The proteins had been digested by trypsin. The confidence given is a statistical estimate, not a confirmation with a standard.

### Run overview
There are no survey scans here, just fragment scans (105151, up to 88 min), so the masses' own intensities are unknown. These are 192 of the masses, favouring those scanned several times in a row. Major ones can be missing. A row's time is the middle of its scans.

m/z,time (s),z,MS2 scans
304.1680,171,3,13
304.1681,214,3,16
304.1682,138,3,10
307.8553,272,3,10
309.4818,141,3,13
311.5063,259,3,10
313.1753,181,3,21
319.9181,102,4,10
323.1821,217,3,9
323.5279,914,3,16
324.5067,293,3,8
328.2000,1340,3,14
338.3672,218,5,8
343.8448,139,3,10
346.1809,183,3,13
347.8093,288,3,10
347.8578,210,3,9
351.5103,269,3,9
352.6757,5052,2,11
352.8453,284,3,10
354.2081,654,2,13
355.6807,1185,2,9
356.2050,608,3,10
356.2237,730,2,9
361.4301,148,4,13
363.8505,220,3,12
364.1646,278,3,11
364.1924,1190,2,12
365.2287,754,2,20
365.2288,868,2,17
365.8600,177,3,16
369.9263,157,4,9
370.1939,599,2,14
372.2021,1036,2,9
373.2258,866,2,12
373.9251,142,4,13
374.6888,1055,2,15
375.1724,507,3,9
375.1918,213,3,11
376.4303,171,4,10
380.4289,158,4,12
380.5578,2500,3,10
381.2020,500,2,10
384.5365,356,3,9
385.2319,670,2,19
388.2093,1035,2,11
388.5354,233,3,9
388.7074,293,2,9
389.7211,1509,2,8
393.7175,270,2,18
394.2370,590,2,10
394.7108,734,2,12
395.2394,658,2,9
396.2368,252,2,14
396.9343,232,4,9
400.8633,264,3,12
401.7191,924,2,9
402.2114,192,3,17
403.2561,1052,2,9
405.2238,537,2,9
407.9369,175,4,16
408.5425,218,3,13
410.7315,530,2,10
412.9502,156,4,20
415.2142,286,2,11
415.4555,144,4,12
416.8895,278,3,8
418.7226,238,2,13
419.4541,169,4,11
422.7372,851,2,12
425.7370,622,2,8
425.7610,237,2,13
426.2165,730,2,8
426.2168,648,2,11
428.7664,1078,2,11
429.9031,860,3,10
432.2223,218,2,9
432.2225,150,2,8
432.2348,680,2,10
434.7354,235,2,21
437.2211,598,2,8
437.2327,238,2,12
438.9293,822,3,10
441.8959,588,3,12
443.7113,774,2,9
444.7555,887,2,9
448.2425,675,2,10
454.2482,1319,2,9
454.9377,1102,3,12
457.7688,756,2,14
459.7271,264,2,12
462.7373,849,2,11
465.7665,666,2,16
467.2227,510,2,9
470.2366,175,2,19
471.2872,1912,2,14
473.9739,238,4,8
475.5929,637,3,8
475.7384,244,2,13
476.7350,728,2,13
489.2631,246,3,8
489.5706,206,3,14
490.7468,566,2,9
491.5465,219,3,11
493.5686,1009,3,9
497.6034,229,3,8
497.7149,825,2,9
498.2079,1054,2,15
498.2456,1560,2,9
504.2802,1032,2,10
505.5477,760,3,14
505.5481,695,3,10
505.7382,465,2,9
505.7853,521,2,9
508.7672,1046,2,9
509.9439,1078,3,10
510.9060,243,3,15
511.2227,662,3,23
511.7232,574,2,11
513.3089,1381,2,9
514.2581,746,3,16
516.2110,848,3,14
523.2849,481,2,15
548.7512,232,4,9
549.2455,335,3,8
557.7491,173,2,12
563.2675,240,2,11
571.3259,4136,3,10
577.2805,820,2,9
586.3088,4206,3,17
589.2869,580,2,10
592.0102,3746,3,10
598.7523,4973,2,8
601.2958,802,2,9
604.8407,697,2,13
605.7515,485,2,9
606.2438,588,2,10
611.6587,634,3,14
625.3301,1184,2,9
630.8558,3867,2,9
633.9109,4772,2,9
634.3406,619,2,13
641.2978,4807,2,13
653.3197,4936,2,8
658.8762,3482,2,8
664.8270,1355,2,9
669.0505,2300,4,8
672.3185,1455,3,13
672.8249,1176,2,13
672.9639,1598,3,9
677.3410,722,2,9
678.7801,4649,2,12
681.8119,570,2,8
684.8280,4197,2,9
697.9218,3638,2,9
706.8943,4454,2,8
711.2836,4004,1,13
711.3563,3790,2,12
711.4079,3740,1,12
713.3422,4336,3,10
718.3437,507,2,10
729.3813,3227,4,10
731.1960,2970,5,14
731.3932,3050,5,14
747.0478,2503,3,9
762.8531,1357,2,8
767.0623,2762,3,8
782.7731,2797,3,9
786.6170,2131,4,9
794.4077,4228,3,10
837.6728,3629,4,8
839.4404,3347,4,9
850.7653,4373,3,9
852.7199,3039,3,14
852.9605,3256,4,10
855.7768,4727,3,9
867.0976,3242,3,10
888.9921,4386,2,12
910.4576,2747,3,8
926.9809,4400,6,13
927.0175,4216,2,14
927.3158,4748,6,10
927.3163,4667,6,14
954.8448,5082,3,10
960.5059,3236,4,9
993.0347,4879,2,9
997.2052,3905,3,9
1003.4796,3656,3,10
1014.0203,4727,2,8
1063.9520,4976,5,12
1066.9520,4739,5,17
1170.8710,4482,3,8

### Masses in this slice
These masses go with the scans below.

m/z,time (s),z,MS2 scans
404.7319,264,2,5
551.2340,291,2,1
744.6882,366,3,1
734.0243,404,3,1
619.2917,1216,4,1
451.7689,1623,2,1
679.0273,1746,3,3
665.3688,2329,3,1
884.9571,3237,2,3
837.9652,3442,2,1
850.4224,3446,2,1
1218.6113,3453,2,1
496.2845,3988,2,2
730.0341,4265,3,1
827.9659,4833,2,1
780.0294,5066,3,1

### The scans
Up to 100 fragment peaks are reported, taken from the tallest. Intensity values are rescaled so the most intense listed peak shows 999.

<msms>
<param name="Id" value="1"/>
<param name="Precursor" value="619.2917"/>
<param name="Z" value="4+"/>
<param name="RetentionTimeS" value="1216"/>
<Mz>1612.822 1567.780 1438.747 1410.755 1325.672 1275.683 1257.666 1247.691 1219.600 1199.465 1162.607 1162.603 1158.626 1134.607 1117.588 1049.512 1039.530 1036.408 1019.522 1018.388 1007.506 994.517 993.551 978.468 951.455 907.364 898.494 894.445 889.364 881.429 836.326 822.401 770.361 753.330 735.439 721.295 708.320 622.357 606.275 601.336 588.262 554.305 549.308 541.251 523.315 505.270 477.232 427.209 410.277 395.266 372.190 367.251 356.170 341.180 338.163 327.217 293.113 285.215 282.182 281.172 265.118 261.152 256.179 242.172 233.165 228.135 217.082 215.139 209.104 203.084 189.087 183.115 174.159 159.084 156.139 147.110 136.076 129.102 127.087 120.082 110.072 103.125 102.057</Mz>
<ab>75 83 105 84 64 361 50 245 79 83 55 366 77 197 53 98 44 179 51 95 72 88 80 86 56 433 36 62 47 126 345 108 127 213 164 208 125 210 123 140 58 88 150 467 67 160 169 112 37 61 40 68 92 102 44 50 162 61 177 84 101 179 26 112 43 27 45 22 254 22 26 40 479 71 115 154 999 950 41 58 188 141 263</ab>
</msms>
Proposed sequence: HAFANPDKPALIYEADDESENK - almost certain
Ions assigned: Imm-H at 110.072, Imm-F at 120.082, y(1)-H2O at 129.102, Imm-Y at 136.076, internal ES-CO at 189.087, b(2) at 209.104, internal ES at 217.082, y(2) at 261.152, internal YE-CO at 265.118, internal PAL at 282.182, internal YE at 293.113, b(3)-H2O at 338.163, internal PDK at 341.180, b(3) at 356.170, y(3)-H2O at 372.190, internal PALI at 395.266, internal KPAL at 410.277, b(4) at 427.209, y(4) at 477.232, b(5) at 541.251, y(5)-H2O at 588.262, y(5) at 606.275, internal PDKPAL at 622.357, y(6) at 721.295, b(7) at 753.330, y(7) at 836.326, b(8) at 881.429, y(8)-H2O at 889.364, y(8) at 907.364, b(9) at 978.468, y(9)-H2O at 1018.388, y(9) at 1036.408, b(10) at 1049.512, a(11) at 1134.607, b(11) at 1162.603, y(10) at 1199.465, a(12) at 1247.691, b(12)-H2O at 1257.666, b(12) at 1275.683, a(13) at 1410.755, b(13) at 1438.747, b(14) at 1567.780

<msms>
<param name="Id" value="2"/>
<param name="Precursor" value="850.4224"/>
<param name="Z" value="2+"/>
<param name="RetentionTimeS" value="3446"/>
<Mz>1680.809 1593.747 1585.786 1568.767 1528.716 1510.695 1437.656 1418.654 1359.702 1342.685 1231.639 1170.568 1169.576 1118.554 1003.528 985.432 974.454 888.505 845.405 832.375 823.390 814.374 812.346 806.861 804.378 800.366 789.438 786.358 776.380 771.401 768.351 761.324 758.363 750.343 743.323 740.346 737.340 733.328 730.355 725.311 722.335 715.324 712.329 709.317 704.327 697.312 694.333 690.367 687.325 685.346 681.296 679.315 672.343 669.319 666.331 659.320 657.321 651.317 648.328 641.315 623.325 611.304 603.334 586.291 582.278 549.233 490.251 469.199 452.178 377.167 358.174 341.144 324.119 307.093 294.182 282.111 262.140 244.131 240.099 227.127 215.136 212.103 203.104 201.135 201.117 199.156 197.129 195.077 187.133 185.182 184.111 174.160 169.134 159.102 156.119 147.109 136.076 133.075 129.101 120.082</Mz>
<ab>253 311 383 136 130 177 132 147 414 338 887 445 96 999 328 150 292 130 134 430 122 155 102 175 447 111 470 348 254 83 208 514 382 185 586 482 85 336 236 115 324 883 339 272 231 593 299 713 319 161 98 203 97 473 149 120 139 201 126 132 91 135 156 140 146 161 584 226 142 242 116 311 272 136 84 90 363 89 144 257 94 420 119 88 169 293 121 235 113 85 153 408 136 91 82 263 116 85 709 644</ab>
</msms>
Proposed sequence: NPEQLDDVVSILN[Deamidated]DK - almost certain
Ions assigned: y(1)-H2O at 129.101, a(2) at 184.111, b(2)-NH3 at 195.077, b(2) at 212.103, y(2)-H2O at 244.131, y(2) at 262.140, b(3)-NH3 at 324.119, b(3) at 341.144, y(3) at 377.167, b(4)-NH3 at 452.178, b(4) at 469.199, y(4) at 490.251, b(5) at 582.278, y(5) at 603.334, a(6) at 669.319, b(6)-H2O at 679.315, y(6) at 690.367, b(6) at 697.312, y(7) at 789.438, b(7) at 812.346, y(8) at 888.505, y(9) at 1003.528, y(10) at 1118.554, y(11) at 1231.639, y(12)-NH3 at 1342.685, y(12) at 1359.702, y(14)-NH3 at 1568.767, y(14) at 1585.786

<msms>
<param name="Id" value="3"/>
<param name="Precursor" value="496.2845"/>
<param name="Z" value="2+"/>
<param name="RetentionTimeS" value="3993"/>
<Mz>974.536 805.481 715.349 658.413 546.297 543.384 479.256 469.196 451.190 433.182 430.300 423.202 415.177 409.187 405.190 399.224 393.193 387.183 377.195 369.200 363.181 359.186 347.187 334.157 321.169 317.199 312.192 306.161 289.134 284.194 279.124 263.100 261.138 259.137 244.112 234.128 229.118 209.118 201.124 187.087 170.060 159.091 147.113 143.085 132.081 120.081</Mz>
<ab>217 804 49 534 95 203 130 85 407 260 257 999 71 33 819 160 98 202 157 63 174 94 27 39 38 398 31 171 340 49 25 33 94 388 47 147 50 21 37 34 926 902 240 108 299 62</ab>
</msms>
Proposed sequence: WFDILGIK - almost certain
Ions assigned: Imm-F at 120.081, y(1) at 147.113, Imm-W at 159.091, internal ILG at 284.194, a(2) at 306.161, b(2) at 334.157, internal DILG at 399.224, y(4) at 430.300, y(5) at 543.384, y(6) at 658.413, y(7) at 805.481

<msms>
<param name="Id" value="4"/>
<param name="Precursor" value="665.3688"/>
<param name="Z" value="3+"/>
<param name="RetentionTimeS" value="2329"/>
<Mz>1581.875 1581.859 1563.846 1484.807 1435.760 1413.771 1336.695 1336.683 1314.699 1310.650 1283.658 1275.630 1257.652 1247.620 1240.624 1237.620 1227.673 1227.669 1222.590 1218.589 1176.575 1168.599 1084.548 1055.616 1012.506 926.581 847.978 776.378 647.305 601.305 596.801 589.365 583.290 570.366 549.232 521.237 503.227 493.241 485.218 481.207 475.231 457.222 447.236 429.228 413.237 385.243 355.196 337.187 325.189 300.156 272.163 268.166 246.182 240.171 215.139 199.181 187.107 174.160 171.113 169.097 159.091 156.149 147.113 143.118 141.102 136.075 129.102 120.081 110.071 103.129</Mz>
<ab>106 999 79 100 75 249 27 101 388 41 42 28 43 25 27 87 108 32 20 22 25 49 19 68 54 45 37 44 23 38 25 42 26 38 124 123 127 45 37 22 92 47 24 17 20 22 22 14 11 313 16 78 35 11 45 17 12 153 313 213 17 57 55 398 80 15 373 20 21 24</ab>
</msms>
Proposed sequence: GIEIPAVSGDESLRPQVVK - almost certain
Ions assigned: y(1)-H2O at 129.102, internal PA-CO at 141.102, a(2) at 143.118, y(1) at 147.113, internal PA at 169.097, b(2) at 171.113, internal VS at 187.107, y(2) at 246.182, internal PAV at 268.166, a(3) at 272.163, b(3) at 300.156, internal PQV at 325.189, internal PAVS at 355.196, a(4) at 385.243, b(4) at 413.237, y(5) at 570.366, y(16)^2 at 847.978, y(8) at 926.581, y(9) at 1055.616, y(11) at 1227.669, y(12) at 1314.699, y(13) at 1413.771, y(14) at 1484.807, y(15)-H2O at 1563.846, y(15) at 1581.859

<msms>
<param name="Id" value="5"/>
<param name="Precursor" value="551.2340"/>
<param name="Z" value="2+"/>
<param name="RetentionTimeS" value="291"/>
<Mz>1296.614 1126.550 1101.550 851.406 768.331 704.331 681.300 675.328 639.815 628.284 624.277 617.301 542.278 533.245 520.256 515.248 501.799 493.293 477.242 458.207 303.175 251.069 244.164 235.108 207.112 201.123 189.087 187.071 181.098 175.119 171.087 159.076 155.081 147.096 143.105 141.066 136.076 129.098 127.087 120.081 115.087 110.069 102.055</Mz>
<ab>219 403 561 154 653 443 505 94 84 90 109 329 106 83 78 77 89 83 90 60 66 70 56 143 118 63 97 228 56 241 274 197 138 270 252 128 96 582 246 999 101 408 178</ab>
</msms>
Proposed sequence: ADFSGM[Oxidation]SSQR - almost certain
Ions assigned: Imm-F at 120.081, a(2) at 159.076, y(1) at 175.119, b(2) at 187.071, y(2) at 303.175, y(8)^2 at 458.207, y(4) at 477.242, y(6)-CH4SO at 617.301, y(5) at 624.277, y(6) at 681.300, y(7)-CH4SO at 704.331, y(7) at 768.331, y(8)-CH4SO at 851.406

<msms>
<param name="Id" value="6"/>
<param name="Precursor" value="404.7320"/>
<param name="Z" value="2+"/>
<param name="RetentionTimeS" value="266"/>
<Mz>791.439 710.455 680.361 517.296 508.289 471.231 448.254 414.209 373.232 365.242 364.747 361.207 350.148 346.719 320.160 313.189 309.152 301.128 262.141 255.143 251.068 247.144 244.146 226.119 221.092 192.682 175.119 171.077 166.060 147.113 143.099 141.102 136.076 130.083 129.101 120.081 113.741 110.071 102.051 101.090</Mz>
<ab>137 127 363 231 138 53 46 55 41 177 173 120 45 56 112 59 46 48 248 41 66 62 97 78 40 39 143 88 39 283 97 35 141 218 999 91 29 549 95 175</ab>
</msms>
Proposed sequence: KYGVVDK - almost certain
Ions assigned: y(1)-H2O at 129.101, Imm-Y at 136.076, y(1) at 147.113, y(2) at 262.141, internal YGV at 320.160, y(3) at 361.207, b(4) at 448.254, y(5) at 517.296, y(6) at 680.361

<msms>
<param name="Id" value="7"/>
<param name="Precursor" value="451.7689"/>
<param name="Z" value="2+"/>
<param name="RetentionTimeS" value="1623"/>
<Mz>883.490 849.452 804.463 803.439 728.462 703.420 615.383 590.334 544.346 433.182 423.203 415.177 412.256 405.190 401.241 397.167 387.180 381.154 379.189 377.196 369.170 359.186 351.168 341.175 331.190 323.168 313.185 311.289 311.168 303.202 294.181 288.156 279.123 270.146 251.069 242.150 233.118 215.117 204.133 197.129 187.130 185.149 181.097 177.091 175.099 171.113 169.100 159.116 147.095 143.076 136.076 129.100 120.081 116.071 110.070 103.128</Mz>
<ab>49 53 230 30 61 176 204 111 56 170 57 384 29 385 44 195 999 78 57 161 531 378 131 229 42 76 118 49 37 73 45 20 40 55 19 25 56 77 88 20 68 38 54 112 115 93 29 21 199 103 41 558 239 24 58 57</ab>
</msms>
Proposed sequence: SSLAQLVGK - almost certain
Ions assigned: y(2) at 204.133, b(3)-H2O at 270.146, b(3) at 288.156, y(3) at 303.202, b(4)-H2O at 341.175, b(4) at 359.186, y(5) at 544.346, y(6) at 615.383, y(7) at 728.462

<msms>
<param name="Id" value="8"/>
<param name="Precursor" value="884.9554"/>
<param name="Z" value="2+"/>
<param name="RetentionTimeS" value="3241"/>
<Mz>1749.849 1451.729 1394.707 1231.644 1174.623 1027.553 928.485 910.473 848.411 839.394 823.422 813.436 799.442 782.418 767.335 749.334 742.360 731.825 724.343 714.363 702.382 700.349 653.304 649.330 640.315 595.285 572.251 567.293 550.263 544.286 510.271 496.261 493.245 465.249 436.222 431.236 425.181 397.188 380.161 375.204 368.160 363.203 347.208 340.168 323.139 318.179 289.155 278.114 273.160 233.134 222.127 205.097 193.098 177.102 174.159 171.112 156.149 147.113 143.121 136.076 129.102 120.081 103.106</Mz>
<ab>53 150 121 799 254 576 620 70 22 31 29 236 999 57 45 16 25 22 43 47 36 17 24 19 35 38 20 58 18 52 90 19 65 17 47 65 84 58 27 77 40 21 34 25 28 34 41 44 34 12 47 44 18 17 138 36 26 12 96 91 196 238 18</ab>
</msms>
Proposed sequence: GIFGYGFVEPSAIQQR - almost certain
Ions assigned: Imm-F at 120.081, Imm-Y at 136.076, b(2) at 171.112, internal FG-CO at 177.102, internal FG at 205.097, internal GYG at 278.114, b(3) at 318.179, a(4) at 347.208, internal FGY at 368.160, b(4) at 375.204, internal FGYG at 425.181, y(3) at 431.236, a(6) at 567.293, b(6) at 595.285, a(7) at 714.363, b(7)-H2O at 724.343, b(7) at 742.360, y(7)-NH3 at 782.418, y(7) at 799.442, b(8)-H2O at 823.422, y(8)-H2O at 910.473, y(8) at 928.485, y(9) at 1027.553, y(10) at 1174.623, y(11) at 1231.644, y(12) at 1394.707, y(13) at 1451.729

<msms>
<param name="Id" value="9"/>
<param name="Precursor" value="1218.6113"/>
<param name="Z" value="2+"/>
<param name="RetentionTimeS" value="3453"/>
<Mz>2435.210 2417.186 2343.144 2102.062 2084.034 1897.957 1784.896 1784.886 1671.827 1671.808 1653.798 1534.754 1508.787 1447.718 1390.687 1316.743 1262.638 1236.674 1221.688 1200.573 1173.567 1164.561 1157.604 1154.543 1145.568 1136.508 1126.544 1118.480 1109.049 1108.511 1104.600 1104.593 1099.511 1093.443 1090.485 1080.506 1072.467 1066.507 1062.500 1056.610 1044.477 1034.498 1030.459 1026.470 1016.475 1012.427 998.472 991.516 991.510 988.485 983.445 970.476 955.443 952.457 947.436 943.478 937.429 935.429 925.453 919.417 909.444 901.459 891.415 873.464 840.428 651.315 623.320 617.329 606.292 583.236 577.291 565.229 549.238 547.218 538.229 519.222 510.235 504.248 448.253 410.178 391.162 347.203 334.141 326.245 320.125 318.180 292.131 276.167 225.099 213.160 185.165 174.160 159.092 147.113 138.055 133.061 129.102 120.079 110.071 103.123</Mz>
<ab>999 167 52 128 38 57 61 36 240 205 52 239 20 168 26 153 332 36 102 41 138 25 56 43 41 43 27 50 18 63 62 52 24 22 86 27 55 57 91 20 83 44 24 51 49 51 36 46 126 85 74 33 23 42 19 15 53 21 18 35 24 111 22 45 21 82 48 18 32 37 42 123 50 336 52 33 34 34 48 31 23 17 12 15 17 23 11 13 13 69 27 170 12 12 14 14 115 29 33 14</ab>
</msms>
Proposed sequence: FADGFLIHSGQPVNDFIETATR via the M+1 peak - almost certain
Ions assigned: Imm-H at 110.071, Imm-F at 120.079, y(2) at 276.167, internal GFL at 318.180, internal DGF at 320.125, b(3) at 334.141, y(3) at 347.203, b(4) at 391.162, internal HSGQ at 410.178, y(4) at 448.253, a(5) at 510.235, b(5) at 538.229, y(5) at 577.291, y(11)-NH3^2 at 623.320, b(6) at 651.315, a(8) at 873.464, b(8) at 901.459, y(8)-NH3 at 935.429, y(8) at 952.457, b(9)-H2O at 970.476, b(9) at 988.485, y(9) at 1066.507, b(20)^2 at 1080.506, y(20)^2 at 1109.049, a(11) at 1145.568, b(11) at 1173.567, y(11) at 1262.638, y(12) at 1390.687, y(13) at 1447.718, y(14) at 1534.754, y(15)-H2O at 1653.798, y(15) at 1671.808, y(16) at 1784.896, y(17) at 1897.957, y(19)-H2O at 2084.034, y(19) at 2102.062, precursor at 2435.210

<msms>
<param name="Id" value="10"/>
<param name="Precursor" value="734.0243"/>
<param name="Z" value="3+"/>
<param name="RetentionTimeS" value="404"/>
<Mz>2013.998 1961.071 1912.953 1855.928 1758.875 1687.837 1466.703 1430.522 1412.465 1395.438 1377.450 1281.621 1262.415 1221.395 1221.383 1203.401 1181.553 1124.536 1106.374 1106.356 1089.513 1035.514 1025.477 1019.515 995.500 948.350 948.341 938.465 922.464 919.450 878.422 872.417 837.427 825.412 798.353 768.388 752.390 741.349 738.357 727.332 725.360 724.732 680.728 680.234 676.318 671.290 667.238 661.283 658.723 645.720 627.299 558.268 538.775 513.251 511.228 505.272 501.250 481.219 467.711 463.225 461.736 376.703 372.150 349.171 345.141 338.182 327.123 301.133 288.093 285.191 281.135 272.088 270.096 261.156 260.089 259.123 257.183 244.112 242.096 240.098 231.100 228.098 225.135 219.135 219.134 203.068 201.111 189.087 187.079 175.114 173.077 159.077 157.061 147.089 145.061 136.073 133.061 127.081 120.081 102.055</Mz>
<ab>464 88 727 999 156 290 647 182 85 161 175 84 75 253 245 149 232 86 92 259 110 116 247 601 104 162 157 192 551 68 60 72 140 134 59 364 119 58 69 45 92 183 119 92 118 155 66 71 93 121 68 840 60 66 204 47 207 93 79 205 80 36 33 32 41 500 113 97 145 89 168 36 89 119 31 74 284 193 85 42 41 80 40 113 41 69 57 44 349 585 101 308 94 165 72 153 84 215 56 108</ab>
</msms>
Proposed sequence: GETGPAGRP[Oxidation]GEVGPPGPP[Oxidation]GPAGEK - less likely
Ions assigned: Imm-E at 102.055, a(2) at 159.077, b(4) at 345.141, y(10)^2 at 461.736, y(12)^2 at 538.775, y(8) at 768.388, y(9) at 825.412, y(10) at 922.464, y(11) at 1019.515, b(12) at 1124.536, b(13) at 1181.553, y(18) at 1687.837, y(19) at 1758.875, y(20) at 1855.928, y(21) at 1912.953, y(22) at 2013.998

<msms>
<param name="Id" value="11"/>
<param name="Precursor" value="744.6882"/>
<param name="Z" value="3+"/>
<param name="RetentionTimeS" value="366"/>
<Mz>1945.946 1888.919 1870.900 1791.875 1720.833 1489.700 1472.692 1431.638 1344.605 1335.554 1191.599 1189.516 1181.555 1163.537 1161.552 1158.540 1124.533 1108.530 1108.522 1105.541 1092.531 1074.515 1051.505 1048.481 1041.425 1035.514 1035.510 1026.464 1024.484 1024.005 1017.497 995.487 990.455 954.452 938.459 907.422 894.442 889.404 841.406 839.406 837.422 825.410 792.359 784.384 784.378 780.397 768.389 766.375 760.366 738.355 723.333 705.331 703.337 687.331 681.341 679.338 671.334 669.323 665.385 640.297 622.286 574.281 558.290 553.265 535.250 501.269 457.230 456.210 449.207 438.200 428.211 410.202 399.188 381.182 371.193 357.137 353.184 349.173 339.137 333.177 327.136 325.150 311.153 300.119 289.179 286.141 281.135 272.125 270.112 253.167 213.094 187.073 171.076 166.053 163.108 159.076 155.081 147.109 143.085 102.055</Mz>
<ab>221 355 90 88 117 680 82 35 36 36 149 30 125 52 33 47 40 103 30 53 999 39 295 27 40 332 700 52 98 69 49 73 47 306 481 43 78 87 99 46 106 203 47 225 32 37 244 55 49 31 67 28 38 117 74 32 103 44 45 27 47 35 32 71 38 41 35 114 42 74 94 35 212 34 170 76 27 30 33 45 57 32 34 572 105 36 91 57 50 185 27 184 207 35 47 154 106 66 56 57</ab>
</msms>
Proposed sequence: GETGPAGRP[Oxidation]GEVGPP[Oxidation]GP[Oxidation]P[Oxidation]GPAGEK - less likely or GETGPAGRP[Oxidation]GEVGPP[Oxidation]GPP[Oxidation]GP[Oxidation]AGEK - less likely or GETGPAGRP[Oxidation]GEVGP[Oxidation]P[Oxidation]GPP[Oxidation]GPAGEK - less likely
Positional isomers that this scan does not fully resolve.
Ions assigned (first sequence): Imm-E at 102.055, a(2) at 159.076, b(2) at 187.073, b(3)-H2O at 270.112, internal GEV at 286.141, internal P[Oxidation]GE at 300.119, internal GPP[Oxidation]G at 325.150, y(3) at 333.177, internal P[Oxidation]GEV at 399.188, internal P[Oxidation]GEVG at 456.210, y(5) at 501.269, internal P[Oxidation]GEVGP at 553.265, y(6) at 558.290, y(7) at 671.334, b(15)-H2O^2 at 687.331, y(8)-H2O at 766.375, y(8) at 784.384, b(9) at 839.406, y(9) at 841.406, y(10) at 954.452, y(11) at 1051.505, y(12) at 1108.530, b(12) at 1124.533, b(13)-H2O at 1163.537, b(13) at 1181.555, b(16)-NH3 at 1431.638, y(20)-NH3 at 1870.900

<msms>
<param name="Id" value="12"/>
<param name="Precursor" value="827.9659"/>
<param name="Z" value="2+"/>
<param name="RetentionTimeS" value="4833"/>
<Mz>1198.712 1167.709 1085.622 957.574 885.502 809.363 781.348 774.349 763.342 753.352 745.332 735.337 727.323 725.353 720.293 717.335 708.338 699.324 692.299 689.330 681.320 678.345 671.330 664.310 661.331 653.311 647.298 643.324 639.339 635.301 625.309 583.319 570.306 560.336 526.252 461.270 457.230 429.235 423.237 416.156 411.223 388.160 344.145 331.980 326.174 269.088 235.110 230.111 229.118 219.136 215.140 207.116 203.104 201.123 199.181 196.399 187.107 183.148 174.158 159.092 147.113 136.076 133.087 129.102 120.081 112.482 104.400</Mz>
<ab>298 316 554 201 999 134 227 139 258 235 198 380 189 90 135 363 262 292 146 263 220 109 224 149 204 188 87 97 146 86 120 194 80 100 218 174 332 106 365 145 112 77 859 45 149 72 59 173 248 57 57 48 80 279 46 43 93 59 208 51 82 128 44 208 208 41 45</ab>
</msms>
Proposed sequence: DLDIISIPEVVSNIK - almost certain
Ions assigned: y(1)-H2O at 129.102, y(1) at 147.113, a(2) at 201.123, b(2) at 229.118, b(3) at 344.145, a(4) at 429.235, b(4) at 457.230, y(4) at 461.270, y(5) at 560.336, b(5) at 570.306, b(6)-H2O at 639.339, y(8) at 885.502, y(10) at 1085.622, y(11) at 1198.712

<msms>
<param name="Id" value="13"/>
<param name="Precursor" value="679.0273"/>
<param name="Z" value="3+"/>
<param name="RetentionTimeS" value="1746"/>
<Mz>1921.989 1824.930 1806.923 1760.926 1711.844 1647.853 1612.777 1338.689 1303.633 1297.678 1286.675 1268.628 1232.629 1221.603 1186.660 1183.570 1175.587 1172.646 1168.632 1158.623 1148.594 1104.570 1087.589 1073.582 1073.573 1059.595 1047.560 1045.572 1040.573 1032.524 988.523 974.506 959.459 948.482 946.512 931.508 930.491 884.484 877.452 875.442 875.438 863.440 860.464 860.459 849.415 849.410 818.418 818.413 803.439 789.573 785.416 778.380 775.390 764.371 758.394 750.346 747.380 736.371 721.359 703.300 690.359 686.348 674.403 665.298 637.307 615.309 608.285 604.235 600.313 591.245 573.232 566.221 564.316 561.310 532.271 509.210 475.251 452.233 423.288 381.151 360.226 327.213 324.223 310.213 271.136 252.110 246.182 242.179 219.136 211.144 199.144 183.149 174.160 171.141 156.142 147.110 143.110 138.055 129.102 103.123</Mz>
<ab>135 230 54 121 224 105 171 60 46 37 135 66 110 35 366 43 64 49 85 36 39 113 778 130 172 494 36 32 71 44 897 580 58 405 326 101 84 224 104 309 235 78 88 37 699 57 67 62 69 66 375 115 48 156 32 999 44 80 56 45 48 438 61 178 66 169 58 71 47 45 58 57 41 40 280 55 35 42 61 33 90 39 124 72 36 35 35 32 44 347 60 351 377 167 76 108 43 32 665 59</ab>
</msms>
Proposed sequence: LPLVGGHEGAGVVVAM[Oxidation]GDNVK - almost certain
Ions assigned: y(1)-H2O at 129.102, a(2) at 183.149, internal VV at 199.144, b(2) at 211.144, y(2) at 246.182, internal GGH at 252.110, internal PLV at 310.213, y(3) at 360.226, internal GGHE at 381.151, y(4) at 475.251, y(5) at 532.271, y(6)-CH4SO at 615.309, b(7) at 674.403, y(7)-CH4SO at 686.348, y(7) at 750.346, y(16)^2 at 778.380, y(8)-CH4SO at 785.416, b(8) at 803.439, y(8) at 849.415, b(9) at 860.464, y(9)-CH4SO at 884.484, b(10) at 931.508, y(9) at 948.482, b(11) at 988.523, y(11)-CH4SO at 1040.573, y(10) at 1047.560, a(12) at 1059.595, b(12) at 1087.589, y(11) at 1104.570, y(13)-CH4SO at 1168.632, b(13) at 1186.660, y(13) at 1232.629, y(14)-CH4SO at 1297.678, y(17) at 1612.777, y(18)-CH4SO at 1647.853, y(18) at 1711.844, y(19)-CH4SO at 1760.926, y(19)-H2O at 1806.923, y(19) at 1824.930, y(20) at 1921.989

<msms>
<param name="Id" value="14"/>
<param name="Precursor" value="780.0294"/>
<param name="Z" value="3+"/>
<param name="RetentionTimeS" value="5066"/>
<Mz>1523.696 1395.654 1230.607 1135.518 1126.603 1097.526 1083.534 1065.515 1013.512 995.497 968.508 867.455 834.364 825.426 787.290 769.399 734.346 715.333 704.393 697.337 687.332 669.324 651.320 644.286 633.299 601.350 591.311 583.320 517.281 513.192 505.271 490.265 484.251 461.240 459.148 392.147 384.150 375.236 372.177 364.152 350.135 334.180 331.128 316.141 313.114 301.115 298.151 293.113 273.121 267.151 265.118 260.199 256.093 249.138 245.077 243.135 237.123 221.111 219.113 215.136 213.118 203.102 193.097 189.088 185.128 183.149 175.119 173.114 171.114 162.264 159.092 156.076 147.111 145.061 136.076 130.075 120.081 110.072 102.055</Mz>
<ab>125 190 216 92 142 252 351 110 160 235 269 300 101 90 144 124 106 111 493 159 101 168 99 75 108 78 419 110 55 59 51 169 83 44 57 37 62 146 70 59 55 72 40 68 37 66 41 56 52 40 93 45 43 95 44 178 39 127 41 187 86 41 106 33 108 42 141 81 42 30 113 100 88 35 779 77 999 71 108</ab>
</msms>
Proposed sequence: LEEFDEAATTFDTYLTDLSR via the M+1 peak - almost certain
Ions assigned: Imm-E at 102.055, Imm-F at 120.081, Imm-Y at 136.076, y(1) at 175.119, internal TT at 203.102, y(4)-NH3^2 at 237.123, b(2) at 243.135, internal DE at 245.077, internal TY at 265.118, internal TFD at 364.152, b(3) at 372.177, y(3) at 375.236, internal EFD at 392.147, y(4) at 490.265, y(5) at 591.311, y(6) at 704.393, y(7) at 867.455, y(8) at 968.508, y(9)-H2O at 1065.515, y(9) at 1083.534, y(10) at 1230.607

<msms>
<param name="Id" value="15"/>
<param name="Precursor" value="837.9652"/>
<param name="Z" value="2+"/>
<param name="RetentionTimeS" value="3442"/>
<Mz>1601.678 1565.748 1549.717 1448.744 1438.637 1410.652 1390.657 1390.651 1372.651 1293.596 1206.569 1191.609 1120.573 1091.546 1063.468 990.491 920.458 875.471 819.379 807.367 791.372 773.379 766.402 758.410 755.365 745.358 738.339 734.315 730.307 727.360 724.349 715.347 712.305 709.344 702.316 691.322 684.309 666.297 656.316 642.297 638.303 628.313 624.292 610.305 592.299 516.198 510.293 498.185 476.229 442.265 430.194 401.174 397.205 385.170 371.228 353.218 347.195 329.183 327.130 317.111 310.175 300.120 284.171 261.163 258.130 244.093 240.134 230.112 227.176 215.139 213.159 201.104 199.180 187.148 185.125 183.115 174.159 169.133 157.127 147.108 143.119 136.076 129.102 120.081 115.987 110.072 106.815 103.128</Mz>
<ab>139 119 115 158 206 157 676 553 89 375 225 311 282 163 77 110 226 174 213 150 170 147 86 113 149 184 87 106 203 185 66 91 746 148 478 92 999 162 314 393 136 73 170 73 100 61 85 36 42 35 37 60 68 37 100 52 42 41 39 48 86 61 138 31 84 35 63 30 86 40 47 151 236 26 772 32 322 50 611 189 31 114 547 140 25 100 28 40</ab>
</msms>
Proposed sequence: LIGSLASILTTEEAEK - highly likely
Ions assigned: y(1)-H2O at 129.102, a(2) at 199.180, b(2) at 227.176, y(3)-H2O at 329.183, y(3) at 347.195, b(4)-H2O at 353.218, b(4) at 371.228, y(4) at 476.229, y(7) at 807.367, y(8) at 920.458, y(10) at 1120.573, y(11) at 1191.609, y(14) at 1448.744

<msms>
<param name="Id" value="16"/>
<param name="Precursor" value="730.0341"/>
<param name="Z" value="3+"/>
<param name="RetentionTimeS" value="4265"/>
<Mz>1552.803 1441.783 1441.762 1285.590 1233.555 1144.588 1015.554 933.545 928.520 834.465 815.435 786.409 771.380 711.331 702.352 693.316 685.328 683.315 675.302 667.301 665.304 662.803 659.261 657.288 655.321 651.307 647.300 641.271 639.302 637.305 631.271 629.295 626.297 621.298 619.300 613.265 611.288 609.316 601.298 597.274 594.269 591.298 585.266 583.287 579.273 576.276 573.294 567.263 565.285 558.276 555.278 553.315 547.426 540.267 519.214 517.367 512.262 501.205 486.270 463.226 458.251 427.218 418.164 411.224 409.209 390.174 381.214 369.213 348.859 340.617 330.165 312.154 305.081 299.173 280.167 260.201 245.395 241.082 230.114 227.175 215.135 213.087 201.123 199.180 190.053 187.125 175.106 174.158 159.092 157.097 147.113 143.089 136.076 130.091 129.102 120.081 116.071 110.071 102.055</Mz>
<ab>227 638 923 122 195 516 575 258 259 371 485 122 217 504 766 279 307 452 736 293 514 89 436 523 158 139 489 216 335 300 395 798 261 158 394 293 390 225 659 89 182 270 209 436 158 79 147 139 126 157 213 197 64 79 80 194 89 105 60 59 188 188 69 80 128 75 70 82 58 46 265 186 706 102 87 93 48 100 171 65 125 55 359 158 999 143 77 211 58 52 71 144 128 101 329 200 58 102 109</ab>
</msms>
Proposed sequence: [Acetyl]-M[Oxidation]DLTVEPSLESLITSTTHR - almost certain
Ions assigned: Imm-E at 102.055, Imm-H at 110.071, b(1) at 190.053, b(2)-CH4SO at 241.082, b(2) at 305.081, internal DLT-H2O at 312.154, internal DLT at 330.165, b(3) at 418.164, internal TVEP at 427.218, b(4)-H2O at 501.205, b(4) at 519.214, y(5) at 601.298, y(6)-NH3 at 685.328, y(6) at 702.352, y(7) at 815.435, y(8) at 928.520, y(9) at 1015.554, y(10) at 1144.588, y(13) at 1441.762, y(14)-H2O at 1552.803

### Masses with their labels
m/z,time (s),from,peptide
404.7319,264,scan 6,KYGVVDK
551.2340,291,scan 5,ADFSGM[Oxidation]SSQR
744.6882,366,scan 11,GETGPAGRP[Oxidation]GEVGPP[Oxidation]GP[Oxidation]P[Oxidation]GPAGEK (only a guess)
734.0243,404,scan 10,GETGPAGRP[Oxidation]GEVGPPGPP[Oxidation]GPAGEK (only a guess)
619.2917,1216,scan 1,HAFANPDKPALIYEADDESENK
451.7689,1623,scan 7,SSLAQLVGK
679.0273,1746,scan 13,LPLVGGHEGAGVVVAM[Oxidation]GDNVK
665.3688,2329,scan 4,GIEIPAVSGDESLRPQVVK
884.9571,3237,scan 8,GIFGYGFVEPSAIQQR
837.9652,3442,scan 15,LIGSLASILTTEEAEK
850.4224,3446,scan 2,NPEQLDDVVSILN[Deamidated]DK
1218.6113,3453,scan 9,FADGFLIHSGQPVNDFIETATR via the M+1 peak
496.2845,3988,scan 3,WFDILGIK
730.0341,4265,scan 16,[Acetyl]-M[Oxidation]DLTVEPSLESLITSTTHR
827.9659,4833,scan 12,DLDIISIPEVVSNIK
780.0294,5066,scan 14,LEEFDEAATTFDTYLTDLSR via the M+1 peak